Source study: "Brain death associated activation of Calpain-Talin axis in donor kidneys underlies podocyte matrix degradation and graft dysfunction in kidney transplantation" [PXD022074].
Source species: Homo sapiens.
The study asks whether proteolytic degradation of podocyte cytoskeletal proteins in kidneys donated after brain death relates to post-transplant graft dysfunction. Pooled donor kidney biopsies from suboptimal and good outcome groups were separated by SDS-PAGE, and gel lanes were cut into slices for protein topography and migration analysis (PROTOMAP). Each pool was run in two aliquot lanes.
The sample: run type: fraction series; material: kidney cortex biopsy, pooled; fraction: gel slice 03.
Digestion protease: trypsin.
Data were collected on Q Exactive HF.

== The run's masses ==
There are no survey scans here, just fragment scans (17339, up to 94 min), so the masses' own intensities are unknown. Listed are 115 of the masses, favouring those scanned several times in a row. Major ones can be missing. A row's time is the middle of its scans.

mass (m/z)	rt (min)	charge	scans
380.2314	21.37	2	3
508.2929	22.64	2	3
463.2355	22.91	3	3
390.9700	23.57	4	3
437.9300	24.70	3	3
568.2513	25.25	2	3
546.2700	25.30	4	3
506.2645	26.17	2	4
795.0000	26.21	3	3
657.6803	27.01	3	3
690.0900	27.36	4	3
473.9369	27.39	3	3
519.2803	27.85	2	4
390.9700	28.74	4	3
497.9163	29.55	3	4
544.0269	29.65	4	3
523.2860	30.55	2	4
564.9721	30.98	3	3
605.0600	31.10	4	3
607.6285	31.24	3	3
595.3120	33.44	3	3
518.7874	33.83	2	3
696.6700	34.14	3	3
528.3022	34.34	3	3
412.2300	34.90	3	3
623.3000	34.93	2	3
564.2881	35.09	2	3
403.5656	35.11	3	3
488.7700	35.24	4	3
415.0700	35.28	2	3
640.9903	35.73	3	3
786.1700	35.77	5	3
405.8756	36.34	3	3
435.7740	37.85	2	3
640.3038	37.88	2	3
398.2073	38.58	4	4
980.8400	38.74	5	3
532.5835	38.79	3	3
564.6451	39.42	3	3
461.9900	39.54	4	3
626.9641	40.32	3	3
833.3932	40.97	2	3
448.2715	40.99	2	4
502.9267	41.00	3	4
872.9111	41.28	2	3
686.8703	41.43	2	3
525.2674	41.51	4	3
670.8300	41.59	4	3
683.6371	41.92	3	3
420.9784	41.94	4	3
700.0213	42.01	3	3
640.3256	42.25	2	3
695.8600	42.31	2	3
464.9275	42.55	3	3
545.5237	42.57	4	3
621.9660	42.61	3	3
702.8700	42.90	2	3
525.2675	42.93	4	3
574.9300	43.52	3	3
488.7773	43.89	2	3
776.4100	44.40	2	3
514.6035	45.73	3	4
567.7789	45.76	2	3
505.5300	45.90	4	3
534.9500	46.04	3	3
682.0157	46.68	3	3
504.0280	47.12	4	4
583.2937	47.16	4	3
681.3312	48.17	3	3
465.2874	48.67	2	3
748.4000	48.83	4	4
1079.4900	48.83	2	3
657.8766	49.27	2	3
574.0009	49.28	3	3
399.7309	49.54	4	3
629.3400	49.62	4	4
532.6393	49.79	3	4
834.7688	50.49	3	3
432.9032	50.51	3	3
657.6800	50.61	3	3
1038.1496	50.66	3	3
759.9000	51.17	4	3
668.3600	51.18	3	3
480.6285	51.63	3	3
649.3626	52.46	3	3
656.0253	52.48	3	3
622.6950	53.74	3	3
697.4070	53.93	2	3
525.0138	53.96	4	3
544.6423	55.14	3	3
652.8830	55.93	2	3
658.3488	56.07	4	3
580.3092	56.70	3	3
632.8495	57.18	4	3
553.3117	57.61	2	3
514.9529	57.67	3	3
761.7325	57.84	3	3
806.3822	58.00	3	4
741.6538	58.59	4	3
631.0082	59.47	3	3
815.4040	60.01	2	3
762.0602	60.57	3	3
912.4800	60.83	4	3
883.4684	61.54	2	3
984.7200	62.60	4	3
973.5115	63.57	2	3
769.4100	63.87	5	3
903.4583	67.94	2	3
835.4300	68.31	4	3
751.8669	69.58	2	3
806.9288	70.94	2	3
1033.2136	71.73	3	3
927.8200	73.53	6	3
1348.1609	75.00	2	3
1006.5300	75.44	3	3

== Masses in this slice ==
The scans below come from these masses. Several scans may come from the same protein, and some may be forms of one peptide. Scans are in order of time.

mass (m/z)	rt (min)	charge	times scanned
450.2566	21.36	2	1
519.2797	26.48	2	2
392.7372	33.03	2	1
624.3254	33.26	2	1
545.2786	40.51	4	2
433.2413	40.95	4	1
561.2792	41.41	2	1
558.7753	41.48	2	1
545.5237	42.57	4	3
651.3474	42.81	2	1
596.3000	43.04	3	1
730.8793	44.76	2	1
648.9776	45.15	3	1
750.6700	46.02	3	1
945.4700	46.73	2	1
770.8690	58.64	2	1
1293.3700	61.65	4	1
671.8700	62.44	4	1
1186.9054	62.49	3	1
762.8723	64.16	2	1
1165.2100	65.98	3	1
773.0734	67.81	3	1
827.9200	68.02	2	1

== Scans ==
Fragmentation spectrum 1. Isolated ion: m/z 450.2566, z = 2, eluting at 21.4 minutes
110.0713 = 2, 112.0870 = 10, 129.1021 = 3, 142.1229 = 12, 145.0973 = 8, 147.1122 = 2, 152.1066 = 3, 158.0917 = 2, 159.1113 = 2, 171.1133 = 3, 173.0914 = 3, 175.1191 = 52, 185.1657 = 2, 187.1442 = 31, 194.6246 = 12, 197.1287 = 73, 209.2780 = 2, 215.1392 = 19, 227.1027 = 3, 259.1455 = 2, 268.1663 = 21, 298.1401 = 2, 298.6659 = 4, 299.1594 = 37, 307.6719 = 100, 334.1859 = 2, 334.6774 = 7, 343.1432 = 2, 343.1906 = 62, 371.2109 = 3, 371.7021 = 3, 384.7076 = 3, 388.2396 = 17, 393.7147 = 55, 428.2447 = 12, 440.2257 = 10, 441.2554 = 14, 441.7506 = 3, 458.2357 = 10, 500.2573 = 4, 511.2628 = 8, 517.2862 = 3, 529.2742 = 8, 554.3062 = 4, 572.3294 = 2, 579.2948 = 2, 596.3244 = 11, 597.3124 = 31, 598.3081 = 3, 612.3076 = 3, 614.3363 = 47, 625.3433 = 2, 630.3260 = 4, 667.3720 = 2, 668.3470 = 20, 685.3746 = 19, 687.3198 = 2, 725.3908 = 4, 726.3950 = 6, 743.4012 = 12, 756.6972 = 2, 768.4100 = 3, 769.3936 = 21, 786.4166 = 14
Candidate: ITAPEGRR (confidence 0.99)
Peak annotations:
immonium R-NH3: 112.0870
TA-CO internal: 145.0973
y1-NH3: 158.0917
TA internal: 173.0914
y1: 175.1191
a2: 187.1442
b2-H2O: 197.1287
b2: 215.1392
PE internal: 227.1027
y4^2+: 259.1455
b3-H2O: 268.1663
APE internal: 298.1401
y5-H2O^2+: 298.6659
y5-NH3^2+: 299.1594
y5^2+: 307.6719
y6-H2O^2+: 334.1859
y6-NH3^2+: 334.6774
y6^2+: 343.1906
y3-NH3: 371.2109
y7-H2O^2+: 384.7076
y3: 388.2396
y7^2+: 393.7147
PEGR internal: 440.2257
precursor-H2O^2+: 441.2554
y4-NH3: 500.2573
y4: 517.2862
y5-H2O: 596.3244
y5-NH3: 597.3124
y5: 614.3363
y6-NH3: 668.3470
y6: 685.3746
b7: 725.3908
y7-H2O: 768.4100
y7-NH3: 769.3936
y7: 786.4166

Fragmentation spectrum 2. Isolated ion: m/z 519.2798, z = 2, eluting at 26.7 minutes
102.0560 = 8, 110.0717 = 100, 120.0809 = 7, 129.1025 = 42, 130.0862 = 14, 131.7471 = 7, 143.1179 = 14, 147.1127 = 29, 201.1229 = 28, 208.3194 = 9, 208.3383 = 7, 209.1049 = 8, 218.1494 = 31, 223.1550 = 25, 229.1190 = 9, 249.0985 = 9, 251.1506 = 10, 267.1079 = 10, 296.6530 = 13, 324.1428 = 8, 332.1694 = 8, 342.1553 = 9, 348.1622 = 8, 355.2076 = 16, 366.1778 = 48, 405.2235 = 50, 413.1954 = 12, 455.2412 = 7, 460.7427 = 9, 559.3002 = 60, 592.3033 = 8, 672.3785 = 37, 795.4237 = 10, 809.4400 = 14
Candidate: VEHIGFHAK (confidence 0.99)
Peak annotations:
immonium E: 102.0560
immonium H: 110.0717
immonium F: 120.0809
y1-H2O: 129.1025
y1-NH3: 130.0862
y1: 147.1127
a2: 201.1229
HA internal: 209.1049
y2: 218.1494
HI-CO internal: 223.1550
b2: 229.1190
EH-H2O internal: 249.0985
HI internal: 251.1506
EH internal: 267.1079
GFH internal: 342.1553
b3-H2O: 348.1622
y3: 355.2076
b3: 366.1778
y7^2+: 405.2235
GFHA internal: 413.1954
HIGF internal: 455.2412
y8-H2O^2+: 460.7427
y5: 559.3002
y6: 672.3785
y7: 809.4400

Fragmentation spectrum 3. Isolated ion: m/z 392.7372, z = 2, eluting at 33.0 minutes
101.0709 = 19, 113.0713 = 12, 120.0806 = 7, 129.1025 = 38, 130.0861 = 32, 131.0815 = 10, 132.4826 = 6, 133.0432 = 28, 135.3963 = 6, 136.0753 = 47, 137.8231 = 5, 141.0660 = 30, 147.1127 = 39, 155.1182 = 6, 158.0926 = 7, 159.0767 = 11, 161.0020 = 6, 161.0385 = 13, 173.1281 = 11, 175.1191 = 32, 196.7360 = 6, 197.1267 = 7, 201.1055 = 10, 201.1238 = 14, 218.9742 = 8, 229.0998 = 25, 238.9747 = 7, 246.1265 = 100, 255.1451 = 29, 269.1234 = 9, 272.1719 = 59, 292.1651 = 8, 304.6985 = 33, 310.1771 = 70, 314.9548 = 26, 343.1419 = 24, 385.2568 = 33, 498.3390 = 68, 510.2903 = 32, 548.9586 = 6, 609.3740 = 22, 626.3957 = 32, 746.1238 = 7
Candidate: GTQLLPR (confidence 0.99)
Peak annotations:
immonium Q: 101.0709
a2: 131.0815
b2-H2O: 141.0660
y1-NH3: 158.0926
b2: 159.0767
y1: 175.1191
y2-NH3: 255.1451
b3-H2O: 269.1234
y2: 272.1719
y3: 385.2568
y4: 498.3390
y5-NH3: 609.3740
y5: 626.3957

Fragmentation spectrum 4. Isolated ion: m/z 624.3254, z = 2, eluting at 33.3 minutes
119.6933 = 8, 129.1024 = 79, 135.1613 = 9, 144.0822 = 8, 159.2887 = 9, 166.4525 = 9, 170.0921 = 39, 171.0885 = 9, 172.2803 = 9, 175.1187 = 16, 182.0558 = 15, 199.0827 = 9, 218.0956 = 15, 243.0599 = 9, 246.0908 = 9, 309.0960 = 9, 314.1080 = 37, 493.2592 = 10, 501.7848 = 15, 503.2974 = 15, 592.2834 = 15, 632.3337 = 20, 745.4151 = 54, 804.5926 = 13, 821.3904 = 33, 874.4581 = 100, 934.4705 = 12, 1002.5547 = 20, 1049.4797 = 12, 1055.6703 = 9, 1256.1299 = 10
Candidate: NMKEIETNLR (confidence 0.99)
Peak annotations:
y1: 175.1187
a2: 218.0956
b2: 246.0908
y8^2+: 501.7848
y4: 503.2974
y5: 632.3337
y6: 745.4151
y7: 874.4581
y8: 1002.5547

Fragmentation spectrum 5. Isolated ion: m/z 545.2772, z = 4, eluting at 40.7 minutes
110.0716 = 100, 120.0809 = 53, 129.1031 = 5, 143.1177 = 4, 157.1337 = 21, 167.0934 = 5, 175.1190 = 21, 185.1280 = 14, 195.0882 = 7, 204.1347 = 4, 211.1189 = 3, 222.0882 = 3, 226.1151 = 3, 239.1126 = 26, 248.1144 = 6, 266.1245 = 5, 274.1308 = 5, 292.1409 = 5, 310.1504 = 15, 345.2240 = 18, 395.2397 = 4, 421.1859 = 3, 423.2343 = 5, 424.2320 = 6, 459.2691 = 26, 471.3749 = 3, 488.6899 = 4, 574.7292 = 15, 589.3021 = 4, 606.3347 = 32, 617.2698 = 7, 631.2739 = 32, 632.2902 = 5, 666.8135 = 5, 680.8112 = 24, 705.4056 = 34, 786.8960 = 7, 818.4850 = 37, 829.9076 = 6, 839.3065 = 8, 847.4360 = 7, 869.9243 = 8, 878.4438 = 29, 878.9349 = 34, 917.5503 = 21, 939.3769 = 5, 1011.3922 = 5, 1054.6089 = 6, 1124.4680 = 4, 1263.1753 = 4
Candidate: LATHPSC[Carbamidomethyl]NNEHVIVFNGIR (confidence 0.99)
Peak annotations:
immonium H: 110.0716
immonium F: 120.0809
a2: 157.1337
y1: 175.1190
b2: 185.1280
TH-CO internal: 211.1189
TH internal: 239.1126
ATH-H2O internal: 292.1409
ATH internal: 310.1504
y3: 345.2240
a4: 395.2397
b11^3+: 421.1859
b4: 423.2343
y4: 459.2691
b6-H2O: 589.3021
y5: 606.3347
b11^2+: 631.2739
b12^2+: 680.8112
y6: 705.4056
b14^2+: 786.8960
y7: 818.4850
y14^2+: 829.9076
y15-NH3^2+: 869.9243
y15^2+: 878.4438
y8: 917.5503
y9: 1054.6089
b10: 1124.4680

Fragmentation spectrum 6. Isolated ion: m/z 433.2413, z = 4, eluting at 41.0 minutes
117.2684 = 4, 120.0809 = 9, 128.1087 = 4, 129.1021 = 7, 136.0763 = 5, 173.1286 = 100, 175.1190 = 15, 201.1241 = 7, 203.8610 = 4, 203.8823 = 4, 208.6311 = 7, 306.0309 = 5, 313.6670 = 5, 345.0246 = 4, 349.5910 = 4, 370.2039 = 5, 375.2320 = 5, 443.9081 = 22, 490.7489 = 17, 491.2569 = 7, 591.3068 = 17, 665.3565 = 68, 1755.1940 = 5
Candidate: SLSLPERDKISESLR (confidence 0.90)
Peak annotations:
a2: 173.1286
y1: 175.1190
b2: 201.1241
y3: 375.2320
y11^3+: 443.9081
y5: 591.3068
y11^2+: 665.3565

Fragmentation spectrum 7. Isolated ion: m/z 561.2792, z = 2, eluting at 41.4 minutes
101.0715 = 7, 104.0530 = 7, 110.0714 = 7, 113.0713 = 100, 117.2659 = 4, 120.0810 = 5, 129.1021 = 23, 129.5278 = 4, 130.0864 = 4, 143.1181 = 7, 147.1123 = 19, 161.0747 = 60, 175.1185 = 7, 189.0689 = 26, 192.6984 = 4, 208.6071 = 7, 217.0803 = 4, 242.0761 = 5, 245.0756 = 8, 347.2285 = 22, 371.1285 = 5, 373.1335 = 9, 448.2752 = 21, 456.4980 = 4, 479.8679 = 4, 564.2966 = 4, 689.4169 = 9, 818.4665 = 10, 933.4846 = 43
Candidate: GMDEQLTSLK (confidence 0.99)
Peak annotations:
immonium Q: 101.0715
immonium M: 104.0530
y1-H2O: 129.1021
y1-NH3: 130.0864
y1: 147.1123
a2: 161.0747
b2: 189.0689
DE-CO internal: 217.0803
DE internal: 245.0756
y3: 347.2285
DEQ internal: 373.1335
y4: 448.2752
y6: 689.4169
y7: 818.4665
y8: 933.4846

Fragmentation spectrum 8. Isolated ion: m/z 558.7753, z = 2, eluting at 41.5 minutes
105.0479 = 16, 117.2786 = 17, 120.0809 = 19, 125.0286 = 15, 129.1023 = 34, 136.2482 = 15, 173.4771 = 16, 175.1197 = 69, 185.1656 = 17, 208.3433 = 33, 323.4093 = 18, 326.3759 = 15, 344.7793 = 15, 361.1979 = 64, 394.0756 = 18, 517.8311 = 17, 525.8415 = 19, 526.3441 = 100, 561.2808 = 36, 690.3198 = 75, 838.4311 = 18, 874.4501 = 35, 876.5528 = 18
Candidate: QNALEAEWR (confidence 0.99)
Peak annotations:
y1: 175.1197
y2: 361.1979
y4: 561.2808
y5: 690.3198
y7: 874.4501

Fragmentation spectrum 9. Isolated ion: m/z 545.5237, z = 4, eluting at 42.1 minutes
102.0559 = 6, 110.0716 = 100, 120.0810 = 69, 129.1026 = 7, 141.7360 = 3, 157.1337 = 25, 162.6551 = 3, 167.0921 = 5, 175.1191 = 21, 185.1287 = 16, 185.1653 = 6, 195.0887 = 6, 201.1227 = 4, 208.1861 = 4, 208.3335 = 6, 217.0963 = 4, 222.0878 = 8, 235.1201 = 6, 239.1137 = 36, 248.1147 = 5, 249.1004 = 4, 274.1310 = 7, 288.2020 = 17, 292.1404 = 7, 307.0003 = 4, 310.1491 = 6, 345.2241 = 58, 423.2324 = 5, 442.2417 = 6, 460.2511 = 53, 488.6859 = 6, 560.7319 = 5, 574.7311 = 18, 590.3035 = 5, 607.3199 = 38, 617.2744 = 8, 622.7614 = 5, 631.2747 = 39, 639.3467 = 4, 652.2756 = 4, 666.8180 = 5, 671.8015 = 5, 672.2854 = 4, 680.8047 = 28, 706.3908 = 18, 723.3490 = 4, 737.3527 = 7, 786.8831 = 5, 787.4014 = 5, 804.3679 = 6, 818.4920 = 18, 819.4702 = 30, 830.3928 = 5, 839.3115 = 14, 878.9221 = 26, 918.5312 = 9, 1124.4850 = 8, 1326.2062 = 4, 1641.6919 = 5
Against scan 5, this peptide measures about 0.99 Da heavier. Recurring here: that scan's b2, b4, b10, b11^2+, b12^2+, b14^2+, y1 and y3. Shifted by that mass, divided by the ion's charge: scan 5's y4 to 460.2511, y6 to 706.3908, y7 to 819.4702, y8 to 918.5312, y14^2+ to 830.3928.
Candidate: LATHPSC[Carbamidomethyl]NNEHVIVFN[Deamidated]GIR (confidence 0.99)
Peak annotations:
immonium E: 102.0559
immonium H: 110.0716
immonium F: 120.0810
a2: 157.1337
y1: 175.1191
b2: 185.1287
HP internal: 235.1201
TH internal: 239.1137
y2: 288.2020
ATH-H2O internal: 292.1404
ATH internal: 310.1491
y3: 345.2241
b4: 423.2324
y4-H2O: 442.2417
y4: 460.2511
y5-NH3: 590.3035
b6: 607.3199
b11-NH3^2+: 622.7614
b11^2+: 631.2747
b12-H2O^2+: 671.8015
b12-NH3^2+: 672.2854
b12^2+: 680.8047
y6: 706.3908
b13^2+: 737.3527
b14^2+: 786.8831
y7: 819.4702
y14^2+: 830.3928
y15^2+: 878.9221
y8: 918.5312
b10: 1124.4850

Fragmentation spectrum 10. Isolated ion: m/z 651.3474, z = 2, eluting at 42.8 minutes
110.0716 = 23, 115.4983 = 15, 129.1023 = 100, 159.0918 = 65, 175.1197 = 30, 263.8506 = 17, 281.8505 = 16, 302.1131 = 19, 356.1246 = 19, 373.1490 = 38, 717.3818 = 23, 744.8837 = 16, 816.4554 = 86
Candidate: WDAIVAEVKDR (confidence 0.99)
Peak annotations:
immonium W: 159.0918
y1: 175.1197
b2: 302.1131
b3: 373.1490
y6: 717.3818
y7: 816.4554

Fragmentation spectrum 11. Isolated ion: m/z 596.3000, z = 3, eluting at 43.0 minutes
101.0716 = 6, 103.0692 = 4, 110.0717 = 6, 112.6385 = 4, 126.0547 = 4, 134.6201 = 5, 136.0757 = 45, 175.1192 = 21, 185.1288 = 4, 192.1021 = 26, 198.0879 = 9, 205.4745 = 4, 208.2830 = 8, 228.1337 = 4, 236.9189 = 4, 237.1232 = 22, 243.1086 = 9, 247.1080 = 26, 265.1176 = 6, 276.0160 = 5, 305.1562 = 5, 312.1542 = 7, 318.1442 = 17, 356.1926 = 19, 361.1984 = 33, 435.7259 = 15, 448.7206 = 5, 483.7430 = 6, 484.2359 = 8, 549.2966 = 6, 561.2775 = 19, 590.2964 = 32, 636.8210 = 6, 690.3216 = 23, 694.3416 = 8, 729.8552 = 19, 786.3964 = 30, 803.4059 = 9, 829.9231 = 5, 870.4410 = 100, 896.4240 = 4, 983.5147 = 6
Compared with scan 8, this peptide measures about 670.34 Da heavier. Shared peaks include scan 8's y1, y2, y4 and y5.
Candidate: QSIADRQNALEAEWR (confidence 0.99)
Peak annotations:
a1: 101.0716
y1: 175.1192
IA internal: 185.1288
b2-H2O: 198.0879
QN internal: 243.1086
b3-NH3: 312.1542
y2: 361.1984
b8-NH3^2+: 448.7206
b9-H2O^2+: 483.7430
b9-NH3^2+: 484.2359
b10^2+: 549.2966
y4: 561.2775
precursor-H2O^3+: 590.2964
y10^2+: 636.8210
y5: 690.3216
y11^2+: 694.3416
y12^2+: 729.8552
y13^2+: 786.3964
y6: 803.4059
y14^2+: 829.9231
b8-NH3: 896.4240

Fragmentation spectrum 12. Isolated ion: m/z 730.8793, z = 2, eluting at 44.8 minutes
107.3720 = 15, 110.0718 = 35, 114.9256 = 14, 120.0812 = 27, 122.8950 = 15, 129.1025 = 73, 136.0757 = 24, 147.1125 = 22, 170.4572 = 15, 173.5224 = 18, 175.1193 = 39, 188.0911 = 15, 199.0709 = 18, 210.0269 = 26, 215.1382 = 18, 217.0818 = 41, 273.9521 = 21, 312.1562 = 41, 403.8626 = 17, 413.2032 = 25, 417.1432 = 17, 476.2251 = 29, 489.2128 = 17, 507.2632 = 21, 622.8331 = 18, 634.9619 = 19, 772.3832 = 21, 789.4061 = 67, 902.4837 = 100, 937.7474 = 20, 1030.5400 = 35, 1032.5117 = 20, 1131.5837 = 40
Candidate: DTLTQLNAKWDR (confidence 0.99)
Peak annotations:
y1: 175.1193
b2-H2O: 199.0709
TL internal: 215.1382
b2: 217.0818
b3-H2O: 312.1562
b4-H2O: 413.2032
y3: 476.2251
y8-NH3^2+: 507.2632
y10^2+: 622.8331
y6-NH3: 772.3832
y6: 789.4061
y7: 902.4837
y8: 1030.5400
y9: 1131.5837

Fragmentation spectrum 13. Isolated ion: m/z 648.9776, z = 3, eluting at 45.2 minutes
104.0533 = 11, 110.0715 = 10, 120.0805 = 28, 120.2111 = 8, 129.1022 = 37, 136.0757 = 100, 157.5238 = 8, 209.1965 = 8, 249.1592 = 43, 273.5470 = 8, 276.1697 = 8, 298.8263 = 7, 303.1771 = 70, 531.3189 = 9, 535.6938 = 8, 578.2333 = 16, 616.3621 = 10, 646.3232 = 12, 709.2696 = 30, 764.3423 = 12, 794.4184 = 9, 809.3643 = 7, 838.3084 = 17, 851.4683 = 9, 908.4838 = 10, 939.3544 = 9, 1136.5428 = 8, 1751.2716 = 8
Candidate: YLFKEVAGPTEMC[Carbamidomethyl]DQR picked at isotope +1 (confidence 0.90)
Peak annotations:
immonium M: 104.0533
immonium F: 120.0805
immonium Y: 136.0757
a2: 249.1592
FK internal: 276.1697
y2: 303.1771
y4: 578.2333
y5: 709.2696
y6: 838.3084
b7: 851.4683
b8: 908.4838
y7: 939.3544

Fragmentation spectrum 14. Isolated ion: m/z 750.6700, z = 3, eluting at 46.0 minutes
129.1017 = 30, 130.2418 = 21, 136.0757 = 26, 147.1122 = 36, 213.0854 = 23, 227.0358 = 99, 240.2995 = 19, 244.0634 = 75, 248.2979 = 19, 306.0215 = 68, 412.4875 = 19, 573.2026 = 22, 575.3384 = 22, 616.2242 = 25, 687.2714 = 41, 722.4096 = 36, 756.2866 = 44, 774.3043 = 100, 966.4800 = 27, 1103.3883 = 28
Candidate: YGEHEASPDNGQNEFSDIIK (confidence 0.90)
Peak annotations:
y1-H2O: 129.1017
immonium Y: 136.0757
y1: 147.1122
PD internal: 213.0854
y5: 575.3384
b6: 687.2714
y6: 722.4096
b7-H2O: 756.2866
b7: 774.3043

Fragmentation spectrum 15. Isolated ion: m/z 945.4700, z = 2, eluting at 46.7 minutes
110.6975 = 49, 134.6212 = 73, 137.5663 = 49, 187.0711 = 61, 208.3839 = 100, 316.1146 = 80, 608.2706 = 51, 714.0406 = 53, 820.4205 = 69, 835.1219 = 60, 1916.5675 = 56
Candidate: ADELNQTGQILVEQM[Oxidation]GK (confidence 0.90)
Peak annotations:
b2: 187.0711
b3: 316.1146
y5: 608.2706
y7: 820.4205

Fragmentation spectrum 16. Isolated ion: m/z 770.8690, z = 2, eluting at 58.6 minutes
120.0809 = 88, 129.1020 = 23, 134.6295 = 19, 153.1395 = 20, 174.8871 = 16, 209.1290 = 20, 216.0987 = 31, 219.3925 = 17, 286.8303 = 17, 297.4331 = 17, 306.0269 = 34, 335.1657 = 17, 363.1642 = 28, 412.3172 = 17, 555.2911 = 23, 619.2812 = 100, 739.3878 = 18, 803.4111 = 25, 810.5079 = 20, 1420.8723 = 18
Candidate: NTFMMIALPNM[Oxidation]NK (confidence 0.90)
Peak annotations:
immonium F: 120.0809
y1-H2O: 129.1020
b2: 216.0987
a3: 335.1657
b3: 363.1642
y5-CH4SO: 555.2911
y5: 619.2812
y7: 803.4111

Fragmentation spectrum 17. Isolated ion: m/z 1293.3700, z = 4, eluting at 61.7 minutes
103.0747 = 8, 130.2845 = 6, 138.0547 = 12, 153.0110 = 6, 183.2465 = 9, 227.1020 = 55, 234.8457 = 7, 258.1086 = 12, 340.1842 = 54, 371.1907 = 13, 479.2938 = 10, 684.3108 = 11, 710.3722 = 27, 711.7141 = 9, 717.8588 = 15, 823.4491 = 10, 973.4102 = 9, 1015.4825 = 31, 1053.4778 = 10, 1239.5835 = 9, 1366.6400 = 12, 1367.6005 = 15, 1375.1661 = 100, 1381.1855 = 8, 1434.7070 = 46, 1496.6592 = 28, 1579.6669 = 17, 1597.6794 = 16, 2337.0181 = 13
Candidate: unidentified

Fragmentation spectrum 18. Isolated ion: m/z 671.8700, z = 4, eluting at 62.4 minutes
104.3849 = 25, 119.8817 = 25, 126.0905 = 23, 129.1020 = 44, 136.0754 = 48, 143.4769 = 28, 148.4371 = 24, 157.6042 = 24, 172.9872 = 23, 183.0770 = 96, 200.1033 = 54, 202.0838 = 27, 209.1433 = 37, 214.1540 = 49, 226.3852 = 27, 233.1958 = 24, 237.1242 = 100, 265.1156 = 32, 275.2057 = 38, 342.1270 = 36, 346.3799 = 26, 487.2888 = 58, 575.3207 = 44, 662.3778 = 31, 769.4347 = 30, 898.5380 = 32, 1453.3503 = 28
Candidate: AQTYLGIEKLLDPEDVAVQLPDKK picked at isotope +1 (confidence 0.60); or anything else (confidence 0.40)
Peak annotations:
y1-H2O: 129.1020
immonium Y: 136.0754
b2-NH3: 183.0770
b2: 200.1033
y2: 275.2057
DPE internal: 342.1270
y4: 487.2888
y8: 898.5380

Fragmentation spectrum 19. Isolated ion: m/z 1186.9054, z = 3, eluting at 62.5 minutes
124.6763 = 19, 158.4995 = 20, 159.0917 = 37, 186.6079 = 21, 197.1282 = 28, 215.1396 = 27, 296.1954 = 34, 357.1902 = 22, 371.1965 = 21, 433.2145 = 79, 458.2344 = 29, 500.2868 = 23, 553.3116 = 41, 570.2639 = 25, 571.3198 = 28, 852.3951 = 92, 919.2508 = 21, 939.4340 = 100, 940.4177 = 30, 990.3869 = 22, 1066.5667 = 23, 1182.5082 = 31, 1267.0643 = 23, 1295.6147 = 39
Candidate: ITVWALQLTSQDC[Carbamidomethyl]TQNYLQLQDSPQGHGNSR (confidence 0.90)
Peak annotations:
immonium W: 159.0917
b2-H2O: 197.1282
b2: 215.1396
b3-H2O: 296.1954
VWA internal: 357.1902
y4: 433.2145
TVWA internal: 458.2344
b4: 500.2868
b5-H2O: 553.3116
y5: 570.2639
b5: 571.3198
y8: 852.3951
y9: 939.4340
y11: 1182.5082
y22^2+: 1267.0643
y12: 1295.6147

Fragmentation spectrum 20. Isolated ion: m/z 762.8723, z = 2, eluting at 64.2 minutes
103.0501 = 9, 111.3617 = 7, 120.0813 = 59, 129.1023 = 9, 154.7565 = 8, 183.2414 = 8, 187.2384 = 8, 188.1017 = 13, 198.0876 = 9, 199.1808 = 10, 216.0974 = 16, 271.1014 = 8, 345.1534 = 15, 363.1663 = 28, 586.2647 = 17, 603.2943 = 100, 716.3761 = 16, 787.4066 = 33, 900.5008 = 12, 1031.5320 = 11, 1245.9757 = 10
Relative to scan 16, this peptide measures about 15.99 Da lighter. Shared peaks include scan 16's b2 and b3. Shifted by that mass: that scan's y5 to 603.2943, y7 to 787.4066.
Candidate: NTFMMIALPNMNK (confidence 0.99)
Peak annotations:
immonium F: 120.0813
y1-H2O: 129.1023
a2: 188.1017
b2-H2O: 198.0876
b2: 216.0974
b3-H2O: 345.1534
b3: 363.1663
y5-NH3: 586.2647
y5: 603.2943
y6: 716.3761
y7: 787.4066
y8: 900.5008
y9: 1031.5320

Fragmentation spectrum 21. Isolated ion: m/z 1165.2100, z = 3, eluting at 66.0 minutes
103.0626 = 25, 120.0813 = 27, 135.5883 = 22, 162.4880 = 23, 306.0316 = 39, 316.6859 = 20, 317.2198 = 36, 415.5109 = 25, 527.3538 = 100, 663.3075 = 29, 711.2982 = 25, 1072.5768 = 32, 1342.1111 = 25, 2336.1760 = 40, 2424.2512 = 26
Candidate: FSDFDVVPSTSC[Carbamidomethyl]SHDYLAIYDGANTSDPLLGK picked at isotope +2 (confidence 0.50); or FSDFDVVPSTSC[Carbamidomethyl]SHDYLAIYDGAN[Deamidated]TSDPLLGK picked at isotope +1 (confidence 0.05); or anything else (confidence 0.45)
Either deamidation, or the instrument picked a heavier isotope.
Peak annotations, assuming the first:
immonium F: 120.0813
y3: 317.2198
y5: 527.3538
b6: 711.2982
y11: 1072.5768

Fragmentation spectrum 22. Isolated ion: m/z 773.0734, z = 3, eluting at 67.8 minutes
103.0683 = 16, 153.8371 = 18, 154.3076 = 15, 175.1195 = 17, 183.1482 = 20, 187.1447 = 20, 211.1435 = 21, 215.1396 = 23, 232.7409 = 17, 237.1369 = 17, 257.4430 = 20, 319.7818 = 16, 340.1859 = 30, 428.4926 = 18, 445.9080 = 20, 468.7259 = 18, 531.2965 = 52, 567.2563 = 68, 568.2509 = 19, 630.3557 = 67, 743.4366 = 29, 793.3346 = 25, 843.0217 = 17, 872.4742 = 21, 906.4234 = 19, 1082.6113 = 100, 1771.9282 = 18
Candidate: TADHAAPEITLDPLEIVGGEIR (confidence 0.90)
Peak annotations:
y1: 175.1195
PL-CO internal: 183.1482
IT-CO internal: 187.1447
PL internal: 211.1435
IT internal: 215.1396
PEI internal: 340.1859
y5: 531.2965
b6: 567.2563
y6: 630.3557
y7: 743.4366
b8: 793.3346
y8: 872.4742
b9: 906.4234
y10: 1082.6113

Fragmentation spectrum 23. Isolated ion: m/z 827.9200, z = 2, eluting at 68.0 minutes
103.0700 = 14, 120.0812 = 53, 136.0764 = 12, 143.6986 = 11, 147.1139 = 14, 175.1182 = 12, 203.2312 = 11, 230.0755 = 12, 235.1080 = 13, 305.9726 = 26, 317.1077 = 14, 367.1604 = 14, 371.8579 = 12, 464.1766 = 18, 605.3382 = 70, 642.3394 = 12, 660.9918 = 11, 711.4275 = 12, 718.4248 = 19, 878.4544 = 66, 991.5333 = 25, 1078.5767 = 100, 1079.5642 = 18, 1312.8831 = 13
Candidate: FSNDLSLC[Carbamidomethyl]LPVFSR (confidence 0.99)
Peak annotations:
immonium F: 120.0812
y1: 175.1182
ND internal: 230.0755
b2: 235.1080
SND internal: 317.1077
b4: 464.1766
y5: 605.3382
y6: 718.4248
y7: 878.4544
y8: 991.5333
y9: 1078.5767

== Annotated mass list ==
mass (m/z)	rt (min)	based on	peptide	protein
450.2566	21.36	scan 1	ITAPEGRR	CUBN
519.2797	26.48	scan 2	VEHIGFHAK	CUBN
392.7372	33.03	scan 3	GTQLLPR	EHHADH (or a close relative)
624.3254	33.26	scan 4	NMKEIETNLR	UTRN
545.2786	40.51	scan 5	LATHPSC[Carbamidomethyl]NNEHVIVFNGIR	CUBN
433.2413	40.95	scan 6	SLSLPERDKISESLR	UTRN
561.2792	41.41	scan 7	GMDEQLTSLK	UTRN
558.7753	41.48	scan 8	QNALEAEWR	UTRN
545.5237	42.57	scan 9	LATHPSC[Carbamidomethyl]NNEHVIVFN[Deamidated]GIR	CUBN
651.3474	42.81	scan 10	WDAIVAEVKDR	UTRN
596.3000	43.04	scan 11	QSIADRQNALEAEWR	UTRN
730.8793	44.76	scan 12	DTLTQLNAKWDR	UTRN
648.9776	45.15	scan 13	YLFKEVAGPTEMC[Carbamidomethyl]DQR picked at isotope +1	UTRN
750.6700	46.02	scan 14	YGEHEASPDNGQNEFSDIIK	UTRN
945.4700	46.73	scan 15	ADELNQTGQILVEQM[Oxidation]GK	UTRN
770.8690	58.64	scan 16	NTFMMIALPNM[Oxidation]NK	KMO
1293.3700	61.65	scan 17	unknown	-
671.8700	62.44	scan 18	AQTYLGIEKLLDPEDVAVQLPDKK picked at isotope +1 (uncertain)	UTRN, if the peptide is right
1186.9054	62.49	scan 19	ITVWALQLTSQDC[Carbamidomethyl]TQNYLQLQDSPQGHGNSR	CUBN
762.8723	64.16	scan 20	NTFMMIALPNMNK	KMO
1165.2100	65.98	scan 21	FSDFDVVPSTSC[Carbamidomethyl]SHDYLAIYDGANTSDPLLGK picked at isotope +2 (uncertain)	CUBN, if the peptide is right
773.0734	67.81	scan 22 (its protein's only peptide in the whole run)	TADHAAPEITLDPLEIVGGEIR	HECTD4 (rests on one peptide)
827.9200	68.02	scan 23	FSNDLSLC[Carbamidomethyl]LPVFSR	KMO

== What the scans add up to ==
- Scans 1, 2, 5, 9 and 19: 4 peptides of Cubilin (CUBN, O60494). These scans cover residues 2482-2489, 2499-2517, 2675-2683 and 3320-3350 of its 3623 residues. Scan 21 may belong here too.
- Scans 4, 6, 7, 8, 10, 11, 12, 13, 14 and 15: 10 peptides of Utrophin (UTRN, P46939). These scans cover residues 4-23, 745-761, 1075-1084, 1513-1522, 1948-1959, 2065-2075, 2151-2165, 2429-2443 and 2974-2989 of its 3433 residues. Scan 18 may belong here too.
- Scans 16, 20 and 23: 2 peptides of Kynurenine 3-monooxygenase (KMO, O15229). These scans cover residues 219-231 and 334-347 of its 486 residues.